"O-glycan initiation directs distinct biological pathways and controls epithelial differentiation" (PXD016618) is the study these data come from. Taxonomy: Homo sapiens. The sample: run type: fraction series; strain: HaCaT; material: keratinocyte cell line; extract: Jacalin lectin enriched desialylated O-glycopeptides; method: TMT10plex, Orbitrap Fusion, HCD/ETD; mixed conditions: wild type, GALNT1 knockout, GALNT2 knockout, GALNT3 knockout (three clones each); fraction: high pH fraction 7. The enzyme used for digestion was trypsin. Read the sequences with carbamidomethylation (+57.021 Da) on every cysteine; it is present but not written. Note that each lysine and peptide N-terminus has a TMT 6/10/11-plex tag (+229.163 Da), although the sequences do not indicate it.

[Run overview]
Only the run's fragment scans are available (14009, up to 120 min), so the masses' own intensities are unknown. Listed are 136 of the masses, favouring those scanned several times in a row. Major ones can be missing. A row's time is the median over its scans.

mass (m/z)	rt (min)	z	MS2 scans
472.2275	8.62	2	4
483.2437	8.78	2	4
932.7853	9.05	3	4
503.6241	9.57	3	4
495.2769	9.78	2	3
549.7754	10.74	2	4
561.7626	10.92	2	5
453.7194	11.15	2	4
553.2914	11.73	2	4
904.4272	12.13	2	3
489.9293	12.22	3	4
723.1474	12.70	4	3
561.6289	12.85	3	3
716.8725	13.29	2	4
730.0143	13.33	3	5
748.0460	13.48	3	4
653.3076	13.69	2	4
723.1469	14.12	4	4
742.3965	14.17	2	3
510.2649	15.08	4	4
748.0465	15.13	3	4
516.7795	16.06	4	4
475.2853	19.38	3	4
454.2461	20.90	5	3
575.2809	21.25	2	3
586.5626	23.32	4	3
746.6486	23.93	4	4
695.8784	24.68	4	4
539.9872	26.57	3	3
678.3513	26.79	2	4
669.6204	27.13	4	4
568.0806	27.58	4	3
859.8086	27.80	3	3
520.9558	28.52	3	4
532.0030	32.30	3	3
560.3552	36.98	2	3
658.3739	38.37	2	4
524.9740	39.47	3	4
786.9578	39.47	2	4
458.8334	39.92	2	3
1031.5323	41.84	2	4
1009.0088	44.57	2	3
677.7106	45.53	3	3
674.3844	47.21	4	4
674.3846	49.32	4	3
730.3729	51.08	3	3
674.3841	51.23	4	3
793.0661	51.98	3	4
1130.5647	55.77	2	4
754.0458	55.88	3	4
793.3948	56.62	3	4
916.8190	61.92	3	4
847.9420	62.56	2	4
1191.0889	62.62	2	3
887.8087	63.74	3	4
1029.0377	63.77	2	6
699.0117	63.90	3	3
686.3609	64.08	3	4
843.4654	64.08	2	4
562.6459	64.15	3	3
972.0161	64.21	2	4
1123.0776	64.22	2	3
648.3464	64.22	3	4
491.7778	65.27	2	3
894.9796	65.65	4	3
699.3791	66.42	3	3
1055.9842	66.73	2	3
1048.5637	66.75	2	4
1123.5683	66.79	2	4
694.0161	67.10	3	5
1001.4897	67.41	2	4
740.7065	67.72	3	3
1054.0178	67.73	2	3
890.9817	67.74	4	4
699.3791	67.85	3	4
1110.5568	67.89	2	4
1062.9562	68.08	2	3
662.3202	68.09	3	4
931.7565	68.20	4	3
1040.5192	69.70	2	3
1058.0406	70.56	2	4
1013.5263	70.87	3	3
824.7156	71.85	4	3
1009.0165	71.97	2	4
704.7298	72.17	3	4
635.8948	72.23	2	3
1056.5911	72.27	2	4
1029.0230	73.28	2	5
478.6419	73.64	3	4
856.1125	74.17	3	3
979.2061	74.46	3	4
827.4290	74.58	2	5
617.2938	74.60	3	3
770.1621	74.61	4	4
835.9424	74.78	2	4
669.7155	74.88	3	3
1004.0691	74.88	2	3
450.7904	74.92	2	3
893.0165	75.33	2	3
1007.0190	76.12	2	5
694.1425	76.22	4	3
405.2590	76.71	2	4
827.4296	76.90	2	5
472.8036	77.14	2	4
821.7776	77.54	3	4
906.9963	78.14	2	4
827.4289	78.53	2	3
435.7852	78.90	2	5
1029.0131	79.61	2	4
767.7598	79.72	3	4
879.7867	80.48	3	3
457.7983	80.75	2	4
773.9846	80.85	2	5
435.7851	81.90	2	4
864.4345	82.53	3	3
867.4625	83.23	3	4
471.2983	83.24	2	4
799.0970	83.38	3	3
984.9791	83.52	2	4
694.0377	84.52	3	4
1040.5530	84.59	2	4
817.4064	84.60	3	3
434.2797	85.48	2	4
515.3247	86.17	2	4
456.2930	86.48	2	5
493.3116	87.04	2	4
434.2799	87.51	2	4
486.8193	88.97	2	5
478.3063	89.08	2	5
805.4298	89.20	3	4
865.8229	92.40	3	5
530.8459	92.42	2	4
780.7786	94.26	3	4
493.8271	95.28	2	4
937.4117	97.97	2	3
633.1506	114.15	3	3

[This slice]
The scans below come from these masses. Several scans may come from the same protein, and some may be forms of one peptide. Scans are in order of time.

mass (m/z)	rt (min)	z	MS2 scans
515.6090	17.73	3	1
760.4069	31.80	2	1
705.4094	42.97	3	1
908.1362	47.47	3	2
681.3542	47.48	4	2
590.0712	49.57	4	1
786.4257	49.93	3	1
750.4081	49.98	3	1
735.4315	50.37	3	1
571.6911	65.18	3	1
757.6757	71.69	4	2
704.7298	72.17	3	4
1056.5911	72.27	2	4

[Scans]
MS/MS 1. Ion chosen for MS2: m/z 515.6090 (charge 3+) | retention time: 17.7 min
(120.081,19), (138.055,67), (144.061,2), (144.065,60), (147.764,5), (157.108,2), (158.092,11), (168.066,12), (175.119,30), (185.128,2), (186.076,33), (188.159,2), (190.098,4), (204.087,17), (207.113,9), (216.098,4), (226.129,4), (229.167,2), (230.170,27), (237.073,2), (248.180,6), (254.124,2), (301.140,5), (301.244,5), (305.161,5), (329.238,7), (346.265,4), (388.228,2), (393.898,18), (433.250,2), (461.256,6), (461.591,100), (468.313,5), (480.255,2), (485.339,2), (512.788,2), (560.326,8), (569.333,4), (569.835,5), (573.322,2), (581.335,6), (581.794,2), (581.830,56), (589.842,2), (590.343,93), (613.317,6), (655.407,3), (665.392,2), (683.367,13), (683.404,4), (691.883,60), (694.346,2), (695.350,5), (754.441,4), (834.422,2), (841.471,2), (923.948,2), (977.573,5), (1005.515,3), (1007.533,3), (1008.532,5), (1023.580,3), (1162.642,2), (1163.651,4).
Suggested sequence: VRNTASFR + O-linked sugar of composition HexNAc1Hex1 (+365.132 Da) (site open)
P(correct): 90%
Runners-up: none
Protein: Dermatan-sulfate epimerase (DSE, Q9UL01)
Fragment assignments: Imm-F (120.08) | HexNAc fragment (138.06) | HexNAc fragment (144.07) | y_1-H2O (157.11) | y_1-NH3 (158.09) | HexNAc-2H2O (168.07) | y_1 (175.12) | HexNAc-H2O (186.08) | HexNAc (204.09) | internal-NT (216.10) | intact tag (230.17) | a_1 (301.24) | y_2-NH3 (305.16) | b_1 (329.24) | Y0+++ (393.90) | Y1+++ (461.59) | b_2-NH3 (468.31) | y_4 (480.26) | b_2 (485.34) | Y0++ (590.34) | b_4-NH3 (683.40) | Y1++ (691.88) | y_6 (695.35) | b_5-NH3 (754.44) | y_7-NH3 (834.42) | b_6-NH3 (841.47)

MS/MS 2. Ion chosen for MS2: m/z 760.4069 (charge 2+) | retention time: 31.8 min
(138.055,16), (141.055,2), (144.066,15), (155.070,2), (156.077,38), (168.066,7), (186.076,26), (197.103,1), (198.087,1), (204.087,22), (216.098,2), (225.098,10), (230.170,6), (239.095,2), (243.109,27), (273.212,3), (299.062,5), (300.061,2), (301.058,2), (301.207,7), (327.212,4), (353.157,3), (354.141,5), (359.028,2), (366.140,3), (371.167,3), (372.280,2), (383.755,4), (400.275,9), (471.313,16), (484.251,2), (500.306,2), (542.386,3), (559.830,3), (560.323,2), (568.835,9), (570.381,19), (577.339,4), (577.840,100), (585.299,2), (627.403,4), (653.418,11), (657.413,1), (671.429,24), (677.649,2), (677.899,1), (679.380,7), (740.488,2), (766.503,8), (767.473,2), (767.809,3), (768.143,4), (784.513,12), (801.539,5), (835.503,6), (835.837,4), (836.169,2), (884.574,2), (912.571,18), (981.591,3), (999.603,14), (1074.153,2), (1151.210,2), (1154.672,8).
Suggested sequence: AVAVTLQSH + O-linked sugar of composition HexNAc1Hex1 (+365.132 Da) (site open)
P(correct): 90%
Runners-up: none
Protein: Protein YIPF3 (YIPF3, Q9GZM5)
Fragment assignments: HexNAc fragment (138.06) | HexNAc fragment (144.07) | y_1 (156.08) | HexNAc-2H2O (168.07) | HexNAc-H2O (186.08) | internal-QS-H2O (198.09) | HexNAc (204.09) | internal-QS (216.10) | y_2-H2O (225.10) | intact tag (230.17) | y_2 (243.11) | a_1 (273.21) | b_1 (301.21) | y_3-H2O (353.16) | y_3-NH3 (354.14) | HexHexNAc (366.14) | y_3 (371.17) | a_2 (372.28) | b_2 (400.28) | b_3 (471.31) | y_4 (484.25) | a_4 (542.39) | b_4 (570.38) | Y0++ (577.84) | y_5 (585.30) | b_5-H2O (653.42) | b_5 (671.43) | Y1++ (679.38) | b_6-H2O (766.50) | b_6 (784.51) | a_7 (884.57) | b_7 (912.57) | b_8-H2O (981.59) | b_8 (999.60) | Y0 (1154.67)

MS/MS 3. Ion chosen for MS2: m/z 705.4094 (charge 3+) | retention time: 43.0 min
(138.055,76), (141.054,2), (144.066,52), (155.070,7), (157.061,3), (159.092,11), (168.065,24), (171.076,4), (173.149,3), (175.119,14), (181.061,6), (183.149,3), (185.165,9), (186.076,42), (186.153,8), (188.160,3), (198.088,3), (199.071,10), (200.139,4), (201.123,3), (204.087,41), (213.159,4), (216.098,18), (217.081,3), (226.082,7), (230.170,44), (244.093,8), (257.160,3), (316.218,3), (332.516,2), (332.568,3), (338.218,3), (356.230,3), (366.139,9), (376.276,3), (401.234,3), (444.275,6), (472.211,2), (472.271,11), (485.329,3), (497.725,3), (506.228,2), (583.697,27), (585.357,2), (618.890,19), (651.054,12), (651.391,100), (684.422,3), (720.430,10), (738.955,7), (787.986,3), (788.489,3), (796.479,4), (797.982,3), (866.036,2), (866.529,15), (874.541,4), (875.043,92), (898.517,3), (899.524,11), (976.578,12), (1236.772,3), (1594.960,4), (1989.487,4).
Suggested sequence: NGAIVKYT(+365.13)VAVR
P(correct): 90%
Runners-up: none
Protein: Receptor-type tyrosine-protein phosphatase S (PTPRS, Q13332)
Fragment assignments: HexNAc fragment (138.06) | HexNAc fragment (144.07) | HexNAc-2H2O (168.07) | y_1 (175.12) | internal-IV-CO (185.17) | HexNAc-H2O (186.08) | internal-TV (201.12) | HexNAc (204.09) | internal-IV (213.16) | intact tag (230.17) | y_2-NH3 (257.16) | a_1 (316.22) | HexHexNAc (366.14) | b_2 (401.23) | a_3 (444.28) | b_3 (472.27) | Y0+++ (583.70) | b_4 (585.36) | Y1+++ (651.39) | b_5 (684.42) | b_11++ (787.99) | b_11++ M+1 (788.49) | Y0++ (875.04) | Y1++ (976.58)

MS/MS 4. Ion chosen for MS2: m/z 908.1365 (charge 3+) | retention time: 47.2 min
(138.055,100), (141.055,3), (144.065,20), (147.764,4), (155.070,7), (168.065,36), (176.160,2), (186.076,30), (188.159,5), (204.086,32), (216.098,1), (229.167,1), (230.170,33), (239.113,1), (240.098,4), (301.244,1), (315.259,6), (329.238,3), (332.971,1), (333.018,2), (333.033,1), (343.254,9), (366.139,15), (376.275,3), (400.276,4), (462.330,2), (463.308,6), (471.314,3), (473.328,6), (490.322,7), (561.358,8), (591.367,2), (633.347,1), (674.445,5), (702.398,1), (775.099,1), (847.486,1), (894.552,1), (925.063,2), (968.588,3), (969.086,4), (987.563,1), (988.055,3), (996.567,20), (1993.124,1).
Suggested sequence: IFAISQQQQQQSK with O-linked sugar of composition HexNAc2Hex2 (+730.264 Da); the site is not settled
P(correct): 90%
Runners-up: none
Protein: Dermatan-sulfate epimerase (DSE, Q9UL01)
Fragment assignments: HexNAc fragment (138.06) | HexNAc fragment (144.07) | HexNAc-2H2O (168.07) | HexNAc-H2O (186.08) | HexNAc (204.09) | internal-SQ (216.10) | intact tag (230.17) | a_1 (315.26) | b_1 (343.25) | HexHexNAc (366.14) | y_1 (376.28) | a_2 (462.33) | y_2 (463.31) | b_2 (490.32) | b_3 (561.36) | y_3 (591.37) | b_4 (674.45) | y_4-NH3 (702.40) | y_5 (847.49) | Y0++ (996.57)

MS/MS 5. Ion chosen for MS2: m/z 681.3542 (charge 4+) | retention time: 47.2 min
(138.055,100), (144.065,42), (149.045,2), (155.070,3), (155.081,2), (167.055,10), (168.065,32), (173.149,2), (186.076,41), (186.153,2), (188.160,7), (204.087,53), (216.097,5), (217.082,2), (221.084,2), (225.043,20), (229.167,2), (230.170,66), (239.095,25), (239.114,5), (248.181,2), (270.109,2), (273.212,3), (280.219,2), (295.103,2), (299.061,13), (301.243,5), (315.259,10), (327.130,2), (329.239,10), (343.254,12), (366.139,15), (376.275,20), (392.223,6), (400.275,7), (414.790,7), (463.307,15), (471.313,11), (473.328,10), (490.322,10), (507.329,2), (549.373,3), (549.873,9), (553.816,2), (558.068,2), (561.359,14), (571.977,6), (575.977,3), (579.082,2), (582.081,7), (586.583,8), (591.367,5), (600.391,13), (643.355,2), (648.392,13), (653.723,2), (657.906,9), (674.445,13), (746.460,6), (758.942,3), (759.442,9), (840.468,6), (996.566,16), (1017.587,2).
Suggested sequence: IFAISQQQQQQSK, carrying O-linked sugar of composition HexNAc2Hex2 (+730.264 Da) at an undetermined site
P(correct): 90%
Runners-up: none
Protein: Dermatan-sulfate epimerase (DSE, Q9UL01)
Fragment assignments: HexNAc fragment (138.06) | HexNAc fragment (144.07) | HexNAc-2H2O (168.07) | HexNAc-H2O (186.08) | HexNAc (204.09) | internal-SQ (216.10) | intact tag (230.17) | a_1 (315.26) | b_1 (343.25) | HexHexNAc (366.14) | y_1 (376.28) | y_2 (463.31) | b_2 (490.32) | b_3 (561.36) | y_3 (591.37) | b_4 (674.45) | Y0++ (996.57) | b_7 (1017.59)

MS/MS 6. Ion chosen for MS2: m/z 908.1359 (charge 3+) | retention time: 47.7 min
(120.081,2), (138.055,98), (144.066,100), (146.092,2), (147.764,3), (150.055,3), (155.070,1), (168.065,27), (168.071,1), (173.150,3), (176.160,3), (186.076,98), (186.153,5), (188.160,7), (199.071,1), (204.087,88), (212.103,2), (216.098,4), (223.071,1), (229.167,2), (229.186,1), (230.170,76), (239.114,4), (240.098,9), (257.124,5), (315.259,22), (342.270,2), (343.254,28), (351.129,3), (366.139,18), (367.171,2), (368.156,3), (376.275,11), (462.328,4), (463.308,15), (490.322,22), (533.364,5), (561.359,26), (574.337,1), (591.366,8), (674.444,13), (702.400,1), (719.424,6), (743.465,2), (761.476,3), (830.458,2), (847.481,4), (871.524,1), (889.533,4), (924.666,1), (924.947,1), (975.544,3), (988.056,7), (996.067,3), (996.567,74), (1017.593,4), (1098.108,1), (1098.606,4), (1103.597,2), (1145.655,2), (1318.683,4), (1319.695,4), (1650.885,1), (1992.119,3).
Suggested sequence: IFAISQQQQQQSK with O-linked sugar of composition HexNAc2Hex2 (+730.264 Da); the site is not settled
P(correct): 90%
Runners-up: none
Protein: Dermatan-sulfate epimerase (DSE, Q9UL01)
Fragment assignments: Imm-F (120.08) | HexNAc fragment (138.06) | HexNAc fragment (144.07) | HexNAc-2H2O (168.07) | HexNAc-H2O (186.08) | HexNAc (204.09) | internal-SQ (216.10) | intact tag (230.17) | internal-QQ (257.12) | a_1 (315.26) | b_1 (343.25) | HexHexNAc (366.14) | y_1 (376.28) | a_2 (462.33) | y_2 (463.31) | b_2 (490.32) | a_3 (533.36) | b_3 (561.36) | y_3-NH3 (574.34) | y_3 (591.37) | b_4 (674.44) | y_4-NH3 (702.40) | y_4 (719.42) | b_5-H2O (743.47) | b_5 (761.48) | y_5-NH3 (830.46) | y_5 (847.48) | b_6-H2O (871.52) | b_6 (889.53) | y_6 (975.54) | Y0++ (996.57) | b_7 (1017.59) | Y1++ (1098.11) | y_7 (1103.60) | b_8 (1145.66) | y_9 (1318.68) | y_9 M+1 (1319.70) | Y0 (1992.12)

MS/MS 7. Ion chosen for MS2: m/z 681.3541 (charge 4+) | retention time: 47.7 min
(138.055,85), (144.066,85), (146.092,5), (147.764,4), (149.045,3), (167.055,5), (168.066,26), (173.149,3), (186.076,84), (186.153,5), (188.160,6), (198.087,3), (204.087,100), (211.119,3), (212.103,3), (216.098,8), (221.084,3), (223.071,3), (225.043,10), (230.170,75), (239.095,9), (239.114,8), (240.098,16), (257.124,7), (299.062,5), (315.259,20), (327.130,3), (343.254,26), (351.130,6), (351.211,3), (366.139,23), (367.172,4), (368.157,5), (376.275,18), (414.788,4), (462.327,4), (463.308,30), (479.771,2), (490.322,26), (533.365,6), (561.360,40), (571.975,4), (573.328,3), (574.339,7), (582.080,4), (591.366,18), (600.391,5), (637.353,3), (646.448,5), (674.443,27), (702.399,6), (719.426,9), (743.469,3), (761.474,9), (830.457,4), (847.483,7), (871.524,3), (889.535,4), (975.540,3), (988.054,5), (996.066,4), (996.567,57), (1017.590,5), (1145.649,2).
Suggested sequence: IFAISQQQQQQSK with O-linked sugar of composition HexNAc2Hex2 (+730.264 Da); the site is not settled
P(correct): 90%
Runners-up: none
Protein: Dermatan-sulfate epimerase (DSE, Q9UL01)
Fragment assignments: HexNAc fragment (138.06) | HexNAc fragment (144.07) | HexNAc-2H2O (168.07) | HexNAc-H2O (186.08) | internal-SQ-H2O (198.09) | HexNAc (204.09) | internal-SQ (216.10) | intact tag (230.17) | internal-QQ (257.12) | a_1 (315.26) | b_1 (343.25) | y_4-H2O++ (351.21) | HexHexNAc (366.14) | y_1 (376.28) | a_2 (462.33) | y_2 (463.31) | b_2 (490.32) | a_3 (533.37) | b_3 (561.36) | y_3-NH3 (574.34) | y_3 (591.37) | a_4 (646.45) | b_4 (674.44) | y_4-NH3 (702.40) | y_4 (719.43) | b_5-H2O (743.47) | b_5 (761.47) | y_5-NH3 (830.46) | y_5 (847.48) | b_6-H2O (871.52) | b_6 (889.54) | y_6 (975.54) | Y0++ (996.57) | b_7 (1017.59) | b_8 (1145.65)

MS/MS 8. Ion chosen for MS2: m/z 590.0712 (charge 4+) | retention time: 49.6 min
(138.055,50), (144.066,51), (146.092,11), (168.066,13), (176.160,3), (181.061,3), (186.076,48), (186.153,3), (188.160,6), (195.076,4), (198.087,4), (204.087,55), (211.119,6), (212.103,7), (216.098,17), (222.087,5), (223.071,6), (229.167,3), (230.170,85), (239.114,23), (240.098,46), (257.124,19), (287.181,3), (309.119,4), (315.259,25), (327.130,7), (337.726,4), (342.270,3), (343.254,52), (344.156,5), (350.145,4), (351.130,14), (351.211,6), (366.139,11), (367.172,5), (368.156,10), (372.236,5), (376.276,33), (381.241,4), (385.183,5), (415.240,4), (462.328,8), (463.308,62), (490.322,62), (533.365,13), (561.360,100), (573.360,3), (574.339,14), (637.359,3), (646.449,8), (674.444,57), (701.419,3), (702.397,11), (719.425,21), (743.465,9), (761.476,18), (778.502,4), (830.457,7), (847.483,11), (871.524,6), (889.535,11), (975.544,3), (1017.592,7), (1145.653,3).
Suggested sequence: unidentified

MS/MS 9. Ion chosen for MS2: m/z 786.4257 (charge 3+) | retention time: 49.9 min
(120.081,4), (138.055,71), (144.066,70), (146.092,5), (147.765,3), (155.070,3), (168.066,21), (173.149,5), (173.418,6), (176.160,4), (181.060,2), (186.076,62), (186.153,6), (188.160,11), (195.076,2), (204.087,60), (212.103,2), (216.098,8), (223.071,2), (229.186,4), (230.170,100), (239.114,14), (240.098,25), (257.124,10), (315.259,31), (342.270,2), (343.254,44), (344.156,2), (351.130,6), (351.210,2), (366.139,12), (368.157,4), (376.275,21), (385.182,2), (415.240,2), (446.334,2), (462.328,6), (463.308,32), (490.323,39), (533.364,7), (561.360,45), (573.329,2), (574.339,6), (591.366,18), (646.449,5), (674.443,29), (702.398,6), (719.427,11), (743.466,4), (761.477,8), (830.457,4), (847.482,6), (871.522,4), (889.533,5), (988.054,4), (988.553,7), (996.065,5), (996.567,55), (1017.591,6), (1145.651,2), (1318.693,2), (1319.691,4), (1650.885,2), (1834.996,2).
Suggested sequence: IFAISQQQQQQSK with O-linked sugar of composition HexNAc1Hex1 (+365.132 Da) (unlocalised)
P(correct): 90%
Runners-up: none
Protein: Dermatan-sulfate epimerase (DSE, Q9UL01)
Fragment assignments: Imm-F (120.08) | HexNAc fragment (138.06) | HexNAc fragment (144.07) | HexNAc-2H2O (168.07) | HexNAc-H2O (186.08) | HexNAc (204.09) | internal-SQ (216.10) | intact tag (230.17) | internal-QQ (257.12) | a_1 (315.26) | b_1 (343.25) | internal-SQQ (344.16) | y_4-H2O++ (351.21) | HexHexNAc (366.14) | y_1 (376.28) | internal-QQQ (385.18) | y_5-H2O++ (415.24) | a_2 (462.33) | y_2 (463.31) | b_2 (490.32) | a_3 (533.36) | b_3 (561.36) | y_3-NH3 (574.34) | y_3 (591.37) | a_4 (646.45) | b_4 (674.44) | y_4-NH3 (702.40) | y_4 (719.43) | b_5-H2O (743.47) | b_5 (761.48) | y_5-NH3 (830.46) | y_5 (847.48) | b_6-H2O (871.52) | b_6 (889.53) | Y0++ (996.57) | b_7 (1017.59) | b_8 (1145.65) | y_9 (1318.69)

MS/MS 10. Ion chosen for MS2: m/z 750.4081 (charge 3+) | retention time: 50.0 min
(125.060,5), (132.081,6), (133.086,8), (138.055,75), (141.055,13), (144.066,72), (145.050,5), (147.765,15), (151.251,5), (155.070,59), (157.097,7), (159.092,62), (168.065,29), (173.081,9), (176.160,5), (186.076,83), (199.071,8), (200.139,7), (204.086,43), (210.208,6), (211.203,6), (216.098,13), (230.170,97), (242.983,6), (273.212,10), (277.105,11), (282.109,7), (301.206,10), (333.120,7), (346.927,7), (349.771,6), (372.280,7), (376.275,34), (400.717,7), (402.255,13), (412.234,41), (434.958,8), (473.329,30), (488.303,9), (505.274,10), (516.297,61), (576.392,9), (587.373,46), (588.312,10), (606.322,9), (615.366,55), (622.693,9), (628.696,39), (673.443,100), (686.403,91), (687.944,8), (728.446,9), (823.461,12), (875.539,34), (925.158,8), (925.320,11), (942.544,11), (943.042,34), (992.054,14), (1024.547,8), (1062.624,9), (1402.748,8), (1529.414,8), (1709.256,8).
Suggested sequence: ATNVAHWTTPSLK and O-linked sugar of composition HexNAc1Hex1 (+365.132 Da), position not fixed by the fragments
P(correct): 90%
Runners-up: none
Protein: Interleukin-15 receptor subunit alpha (IL15RA, Q13261)
Fragment assignments: HexNAc fragment (138.06) | HexNAc fragment (144.07) | Imm-W (159.09) | HexNAc-2H2O (168.07) | HexNAc-H2O (186.08) | HexNAc (204.09) | internal-TN (216.10) | intact tag (230.17) | a_1 (273.21) | b_1 (301.21) | y_1 (376.28) | b_2 (402.26) | b_6++ (412.23) | a_3 (488.30) | b_7++ (505.27) | b_3 (516.30) | y_3 (576.39) | a_4 (587.37) | b_9++ (606.32) | b_4 (615.37) | Y0+++ (628.70) | y_4 (673.44) | b_5 (686.40) | b_6 (823.46) | y_6 (875.54) | Y0++ (942.54)

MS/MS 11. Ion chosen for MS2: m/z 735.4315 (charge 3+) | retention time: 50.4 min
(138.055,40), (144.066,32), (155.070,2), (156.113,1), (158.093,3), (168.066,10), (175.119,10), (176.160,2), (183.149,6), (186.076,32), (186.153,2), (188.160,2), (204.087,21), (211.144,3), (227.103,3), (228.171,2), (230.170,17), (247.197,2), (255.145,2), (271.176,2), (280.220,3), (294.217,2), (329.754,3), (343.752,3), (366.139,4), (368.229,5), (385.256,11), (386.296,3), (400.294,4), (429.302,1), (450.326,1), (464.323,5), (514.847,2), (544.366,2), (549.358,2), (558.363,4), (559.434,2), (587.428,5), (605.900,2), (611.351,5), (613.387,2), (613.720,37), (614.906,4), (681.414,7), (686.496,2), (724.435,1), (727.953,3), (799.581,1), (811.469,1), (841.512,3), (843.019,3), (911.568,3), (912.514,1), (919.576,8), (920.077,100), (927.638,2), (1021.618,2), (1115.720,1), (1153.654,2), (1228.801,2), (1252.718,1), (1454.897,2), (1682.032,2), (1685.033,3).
Suggested sequence: KVLQTSLPEPLR, carrying O-linked sugar of composition HexNAc1Hex1 (+365.132 Da) at an undetermined site
P(correct): 90%
Runners-up: none
Protein: Disintegrin and metalloproteinase domain-containing protein 15 (ADAM15, Q13444)
Fragment assignments: HexNAc fragment (138.06) | HexNAc fragment (144.07) | y_1-NH3 (158.09) | HexNAc-2H2O (168.07) | y_1 (175.12) | internal-LP-CO (183.15) | HexNAc-H2O (186.08) | HexNAc (204.09) | internal-LP (211.14) | internal-PE (227.10) | intact tag (230.17) | y_2-NH3 (271.18) | b_1++ (294.22) | b_2++ (343.75) | HexHexNAc (366.14) | y_3-NH3 (368.23) | y_3 (385.26) | b_3++ (400.29) | b_4++ (464.32) | b_5++ (514.85) | b_6-H2O++ (549.36) | b_6++ (558.36) | a_1 (559.43) | b_1 (587.43) | b_7-H2O++ (605.90) | y_5 (611.35) | Y0+++ (613.72) | b_7++ (614.91) | Y1+++ (681.41) | b_2 (686.50) | y_6 (724.44) | b_9++ (727.95) | b_3 (799.58) | y_7 (811.47) | y_8 (912.51) | Y0++ (920.08) | b_4 (927.64) | Y1++ (1021.62) | b_6 (1115.72) | y_10 (1153.65) | b_7 (1228.80) | y_11 (1252.72) | b_9 (1454.90)

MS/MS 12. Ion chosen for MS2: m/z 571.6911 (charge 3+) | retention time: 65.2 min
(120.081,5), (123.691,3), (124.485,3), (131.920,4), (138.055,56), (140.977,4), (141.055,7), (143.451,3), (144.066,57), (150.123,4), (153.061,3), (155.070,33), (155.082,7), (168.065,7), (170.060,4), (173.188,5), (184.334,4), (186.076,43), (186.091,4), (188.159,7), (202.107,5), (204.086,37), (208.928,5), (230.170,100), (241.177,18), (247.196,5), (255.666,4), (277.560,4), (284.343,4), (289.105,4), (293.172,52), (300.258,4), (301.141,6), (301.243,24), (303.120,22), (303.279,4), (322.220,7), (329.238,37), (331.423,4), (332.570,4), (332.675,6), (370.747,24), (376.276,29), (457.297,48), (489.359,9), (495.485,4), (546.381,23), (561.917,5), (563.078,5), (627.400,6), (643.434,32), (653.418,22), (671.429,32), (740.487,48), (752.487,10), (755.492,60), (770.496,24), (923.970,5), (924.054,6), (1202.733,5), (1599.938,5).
Suggested sequence: VQLT(+203.08)VPPGIK
P(correct): 90%
Runners-up: none
Protein: Transport and Golgi organization protein 1 homolog (MIA3, Q5JRA6)
Fragment assignments: HexNAc fragment (138.06) | HexNAc fragment (144.07) | internal-PG (155.08) | HexNAc-2H2O (168.07) | HexNAc-H2O (186.08) | HexNAc (204.09) | intact tag (230.17) | a_1 (301.24) | y_4++ (322.22) | b_1 (329.24) | y_5++ (370.75) | y_1 (376.28) | b_2 (457.30) | y_2 (489.36) | y_3 (546.38) | y_4 (643.43) | b_4-H2O (653.42) | b_4 (671.43) | y_5 (740.49) | b_5-H2O (752.49) | Y0++ (755.49) | b_5 (770.50)

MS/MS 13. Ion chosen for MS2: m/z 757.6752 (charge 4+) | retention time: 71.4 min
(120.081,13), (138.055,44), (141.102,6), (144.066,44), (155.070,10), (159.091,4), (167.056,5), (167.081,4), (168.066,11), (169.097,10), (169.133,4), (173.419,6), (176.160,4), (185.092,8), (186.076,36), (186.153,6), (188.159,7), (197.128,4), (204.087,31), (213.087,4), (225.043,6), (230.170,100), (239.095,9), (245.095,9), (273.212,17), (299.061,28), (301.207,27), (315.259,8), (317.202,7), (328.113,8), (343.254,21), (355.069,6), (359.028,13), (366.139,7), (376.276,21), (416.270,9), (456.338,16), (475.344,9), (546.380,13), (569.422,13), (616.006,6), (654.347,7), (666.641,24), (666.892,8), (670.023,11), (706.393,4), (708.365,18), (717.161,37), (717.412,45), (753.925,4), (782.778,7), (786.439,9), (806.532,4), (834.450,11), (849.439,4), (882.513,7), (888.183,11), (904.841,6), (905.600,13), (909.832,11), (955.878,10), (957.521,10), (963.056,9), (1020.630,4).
Suggested sequence: APPSRPAAPSLRPDDVFIAVK with O-linked sugar of composition HexNAc1Hex1 (+365.132 Da) (unlocalised)
P(correct): 90%
Runners-up: none
Protein: Beta-1,3-N-acetylglucosaminyltransferase radical fringe (RFNG, Q9Y644)
Fragment assignments: Imm-F (120.08) | HexNAc fragment (138.06) | internal-PA-CO (141.10) | HexNAc fragment (144.07) | internal-PS-H2O (167.08) | HexNAc-2H2O (168.07) | internal-PA (169.10) | internal-PS (185.09) | HexNAc-H2O (186.08) | HexNAc (204.09) | internal-PD (213.09) | intact tag (230.17) | a_1 (273.21) | b_1 (301.21) | internal-PDD (328.11) | HexHexNAc (366.14) | y_1 (376.28) | y_2 (475.34) | y_3 (546.38) | b_18+++ (706.39) | Y1++++ (717.16) | Y1++++ M+1 (717.41) | y_5 (806.53) | Y0+++ (888.18) | y_6 (905.60) | Y1+++ (955.88) | y_16++ (963.06) | y_7 (1020.63)

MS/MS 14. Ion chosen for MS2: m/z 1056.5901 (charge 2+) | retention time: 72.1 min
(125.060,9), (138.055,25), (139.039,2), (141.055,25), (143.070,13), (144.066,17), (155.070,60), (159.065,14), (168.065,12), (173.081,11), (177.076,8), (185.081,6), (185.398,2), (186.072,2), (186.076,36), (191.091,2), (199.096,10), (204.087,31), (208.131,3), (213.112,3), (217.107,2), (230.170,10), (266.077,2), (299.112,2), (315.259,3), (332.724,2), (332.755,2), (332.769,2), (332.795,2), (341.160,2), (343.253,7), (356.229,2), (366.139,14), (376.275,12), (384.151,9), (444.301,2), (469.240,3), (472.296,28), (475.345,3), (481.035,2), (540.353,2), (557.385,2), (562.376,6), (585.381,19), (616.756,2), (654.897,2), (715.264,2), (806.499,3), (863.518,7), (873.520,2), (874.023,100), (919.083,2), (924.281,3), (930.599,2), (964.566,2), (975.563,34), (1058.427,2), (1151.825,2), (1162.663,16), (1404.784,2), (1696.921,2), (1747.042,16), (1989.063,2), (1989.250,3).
Suggested sequence: IELPTTGPFSVK with O-linked sugar of composition HexNAc1Hex1 (+365.132 Da); the site is not settled
P(correct): 90%
Runners-up: none
Protein: Isoform 2 of TGF-beta receptor type-1 (TGFBR1, P36897-2)
Fragment assignments: HexNAc fragment (138.06) | HexNAc fragment (144.07) | HexNAc-2H2O (168.07) | HexNAc-H2O (186.08) | HexNAc (204.09) | intact tag (230.17) | a_1 (315.26) | b_1 (343.25) | HexHexNAc (366.14) | y_1 (376.28) | a_2 (444.30) | b_2 (472.30) | y_2 (475.35) | a_3 (557.39) | y_3 (562.38) | b_3 (585.38) | y_5 (806.50) | y_6 (863.52) | Y0++ (874.02) | y_7 (964.57) | Y1++ (975.56) | y_9 (1162.66) | y_11 (1404.78) | Y0 (1747.04)

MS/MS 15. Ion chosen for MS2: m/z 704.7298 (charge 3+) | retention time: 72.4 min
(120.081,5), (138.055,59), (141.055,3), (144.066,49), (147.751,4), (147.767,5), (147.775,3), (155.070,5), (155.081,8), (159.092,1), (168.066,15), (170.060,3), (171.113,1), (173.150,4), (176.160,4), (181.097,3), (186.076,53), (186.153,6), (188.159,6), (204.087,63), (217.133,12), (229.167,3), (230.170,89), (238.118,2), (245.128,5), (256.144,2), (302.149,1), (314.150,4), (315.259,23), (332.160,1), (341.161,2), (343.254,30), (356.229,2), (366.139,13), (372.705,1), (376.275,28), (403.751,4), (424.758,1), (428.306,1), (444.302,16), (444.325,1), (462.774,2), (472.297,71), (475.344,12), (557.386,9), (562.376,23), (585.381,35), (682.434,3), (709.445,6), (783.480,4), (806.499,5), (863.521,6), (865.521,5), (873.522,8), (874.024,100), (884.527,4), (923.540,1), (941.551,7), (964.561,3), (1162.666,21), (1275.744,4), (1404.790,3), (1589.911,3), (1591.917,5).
Suggested sequence: IELPTTGPFSVK, carrying O-linked sugar of composition HexNAc1Hex1 (+365.132 Da) at an undetermined site
P(correct): 90%
Runners-up: none
Protein: Isoform 2 of TGF-beta receptor type-1 (TGFBR1, P36897-2)
Fragment assignments: Imm-F (120.08) | HexNAc fragment (138.06) | HexNAc fragment (144.07) | internal-GP (155.08) | HexNAc-2H2O (168.07) | HexNAc-H2O (186.08) | HexNAc (204.09) | internal-PF-CO (217.13) | intact tag (230.17) | internal-PF (245.13) | internal-GPF (302.15) | internal-PFS-H2O (314.15) | a_1 (315.26) | internal-PFS (332.16) | b_1 (343.25) | HexHexNAc (366.14) | y_1 (376.28) | y_5++ (403.75) | a_2 (444.30) | b_2 (472.30) | y_2 (475.34) | a_3 (557.39) | y_3 (562.38) | b_3 (585.38) | b_4 (682.43) | y_4 (709.45) | b_5 (783.48) | y_5 (806.50) | y_6 (863.52) | Y0++ (874.02) | b_6 (884.53) | b_7-H2O (923.54) | b_7 (941.55) | y_7 (964.56) | y_9 (1162.67) | y_10 (1275.74) | y_11 (1404.79)

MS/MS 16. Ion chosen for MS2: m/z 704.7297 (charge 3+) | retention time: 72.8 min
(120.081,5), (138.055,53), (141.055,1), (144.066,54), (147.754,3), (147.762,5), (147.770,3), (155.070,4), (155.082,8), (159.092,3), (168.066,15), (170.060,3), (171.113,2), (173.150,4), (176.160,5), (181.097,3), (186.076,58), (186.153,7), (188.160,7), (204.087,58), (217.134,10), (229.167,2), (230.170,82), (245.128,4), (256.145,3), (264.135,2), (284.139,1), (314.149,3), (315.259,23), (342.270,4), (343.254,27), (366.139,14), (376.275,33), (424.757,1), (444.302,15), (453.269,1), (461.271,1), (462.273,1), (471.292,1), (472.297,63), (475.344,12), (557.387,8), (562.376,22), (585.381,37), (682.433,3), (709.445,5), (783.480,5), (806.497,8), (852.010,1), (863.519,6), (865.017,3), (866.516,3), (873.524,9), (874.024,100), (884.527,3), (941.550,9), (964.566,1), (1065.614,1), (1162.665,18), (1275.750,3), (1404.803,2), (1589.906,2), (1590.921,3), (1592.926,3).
Suggested sequence: IELPTTGPFSVK, carrying O-linked sugar of composition HexNAc1Hex1 (+365.132 Da) at an undetermined site
P(correct): 90%
Runners-up: none
Protein: Isoform 2 of TGF-beta receptor type-1 (TGFBR1, P36897-2)
Fragment assignments: Imm-F (120.08) | HexNAc fragment (138.06) | HexNAc fragment (144.07) | internal-GP (155.08) | HexNAc-2H2O (168.07) | HexNAc-H2O (186.08) | HexNAc (204.09) | internal-PF-CO (217.13) | intact tag (230.17) | internal-PF (245.13) | a_1 (315.26) | b_1 (343.25) | HexHexNAc (366.14) | y_1 (376.28) | a_2 (444.30) | b_2 (472.30) | y_2 (475.34) | a_3 (557.39) | y_3 (562.38) | b_3 (585.38) | b_4 (682.43) | y_4 (709.45) | b_5 (783.48) | y_5 (806.50) | y_6 (863.52) | b_6-H2O (866.52) | Y0++ (874.02) | b_6 (884.53) | b_7 (941.55) | y_7 (964.57) | y_8 (1065.61) | y_9 (1162.67) | y_10 (1275.75) | y_11 (1404.80)

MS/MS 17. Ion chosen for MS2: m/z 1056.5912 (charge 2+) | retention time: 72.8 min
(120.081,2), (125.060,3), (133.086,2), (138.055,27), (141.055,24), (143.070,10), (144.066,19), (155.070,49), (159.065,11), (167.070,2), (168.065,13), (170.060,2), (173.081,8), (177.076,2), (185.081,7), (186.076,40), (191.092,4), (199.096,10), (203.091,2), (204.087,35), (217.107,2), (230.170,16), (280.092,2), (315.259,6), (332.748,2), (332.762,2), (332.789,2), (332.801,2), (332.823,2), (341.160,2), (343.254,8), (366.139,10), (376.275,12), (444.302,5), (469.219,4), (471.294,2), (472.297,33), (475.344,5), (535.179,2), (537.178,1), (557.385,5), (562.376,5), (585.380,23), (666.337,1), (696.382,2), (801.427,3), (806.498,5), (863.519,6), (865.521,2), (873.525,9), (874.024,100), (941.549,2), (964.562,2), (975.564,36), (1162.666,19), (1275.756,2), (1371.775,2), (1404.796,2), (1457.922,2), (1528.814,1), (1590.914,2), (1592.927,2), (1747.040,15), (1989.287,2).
Suggested sequence: IELPTTGPFSVK with O-linked sugar of composition HexNAc1Hex1 (+365.132 Da); the site is not settled
P(correct): 90%
Runners-up: none
Protein: Isoform 2 of TGF-beta receptor type-1 (TGFBR1, P36897-2)
Fragment assignments: Imm-F (120.08) | HexNAc fragment (138.06) | HexNAc fragment (144.07) | HexNAc-2H2O (168.07) | HexNAc-H2O (186.08) | HexNAc (204.09) | intact tag (230.17) | a_1 (315.26) | b_1 (343.25) | HexHexNAc (366.14) | y_1 (376.28) | a_2 (444.30) | b_2 (472.30) | y_2 (475.34) | a_3 (557.39) | y_3 (562.38) | b_3 (585.38) | y_5 (806.50) | y_6 (863.52) | Y0++ (874.02) | b_7 (941.55) | y_7 (964.56) | Y1++ (975.56) | y_9 (1162.67) | y_10 (1275.76) | b_11 (1371.78) | y_11 (1404.80) | Y0 (1747.04)

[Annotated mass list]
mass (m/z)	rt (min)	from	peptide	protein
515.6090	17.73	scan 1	VRNTASFR with O-linked sugar of composition HexNAc1Hex1 (+365.132 Da); the site is not settled	DSE
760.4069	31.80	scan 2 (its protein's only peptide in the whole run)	AVAVTLQSH plus O-linked sugar of composition HexNAc1Hex1 (+365.132 Da), site not determined	YIPF3 (rests on one peptide)
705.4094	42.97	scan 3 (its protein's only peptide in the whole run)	NGAIVKYT(+365.13)VAVR	PTPRS (rests on one peptide)
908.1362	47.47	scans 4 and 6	IFAISQQQQQQSK with O-linked sugar of composition HexNAc2Hex2 (+730.264 Da); the site is not settled	DSE
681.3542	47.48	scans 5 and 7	IFAISQQQQQQSK, carrying O-linked sugar of composition HexNAc2Hex2 (+730.264 Da) at an undetermined site	DSE
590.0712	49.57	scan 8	no label	-
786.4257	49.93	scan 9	IFAISQQQQQQSK with O-linked sugar of composition HexNAc1Hex1 (+365.132 Da); the site is not settled	DSE
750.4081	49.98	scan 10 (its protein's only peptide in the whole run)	ATNVAHWTTPSLK + O-linked sugar of composition HexNAc1Hex1 (+365.132 Da) (site open)	IL15RA (rests on one peptide)
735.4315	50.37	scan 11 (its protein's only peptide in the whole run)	KVLQTSLPEPLR and O-linked sugar of composition HexNAc1Hex1 (+365.132 Da), position not fixed by the fragments	ADAM15 (rests on one peptide)
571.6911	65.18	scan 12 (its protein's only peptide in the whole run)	VQLT(+203.08)VPPGIK	MIA3 (rests on one peptide)
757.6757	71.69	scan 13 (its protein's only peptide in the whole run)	APPSRPAAPSLRPDDVFIAVK plus O-linked sugar of composition HexNAc1Hex1 (+365.132 Da), site not determined	RFNG (rests on one peptide)
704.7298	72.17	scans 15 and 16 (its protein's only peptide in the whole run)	IELPTTGPFSVK and O-linked sugar of composition HexNAc1Hex1 (+365.132 Da), position not fixed by the fragments	TGFBR1 (rests on one peptide)
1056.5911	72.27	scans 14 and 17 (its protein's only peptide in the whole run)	IELPTTGPFSVK plus O-linked sugar of composition HexNAc1Hex1 (+365.132 Da), site not determined	TGFBR1 (rests on one peptide)

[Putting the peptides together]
- Scans 1, 4, 5, 6, 7 and 9: 2 peptides of Dermatan-sulfate epimerase (DSE, Q9UL01). These scans cover residues 764-771 and 793-805 of its 958 residues.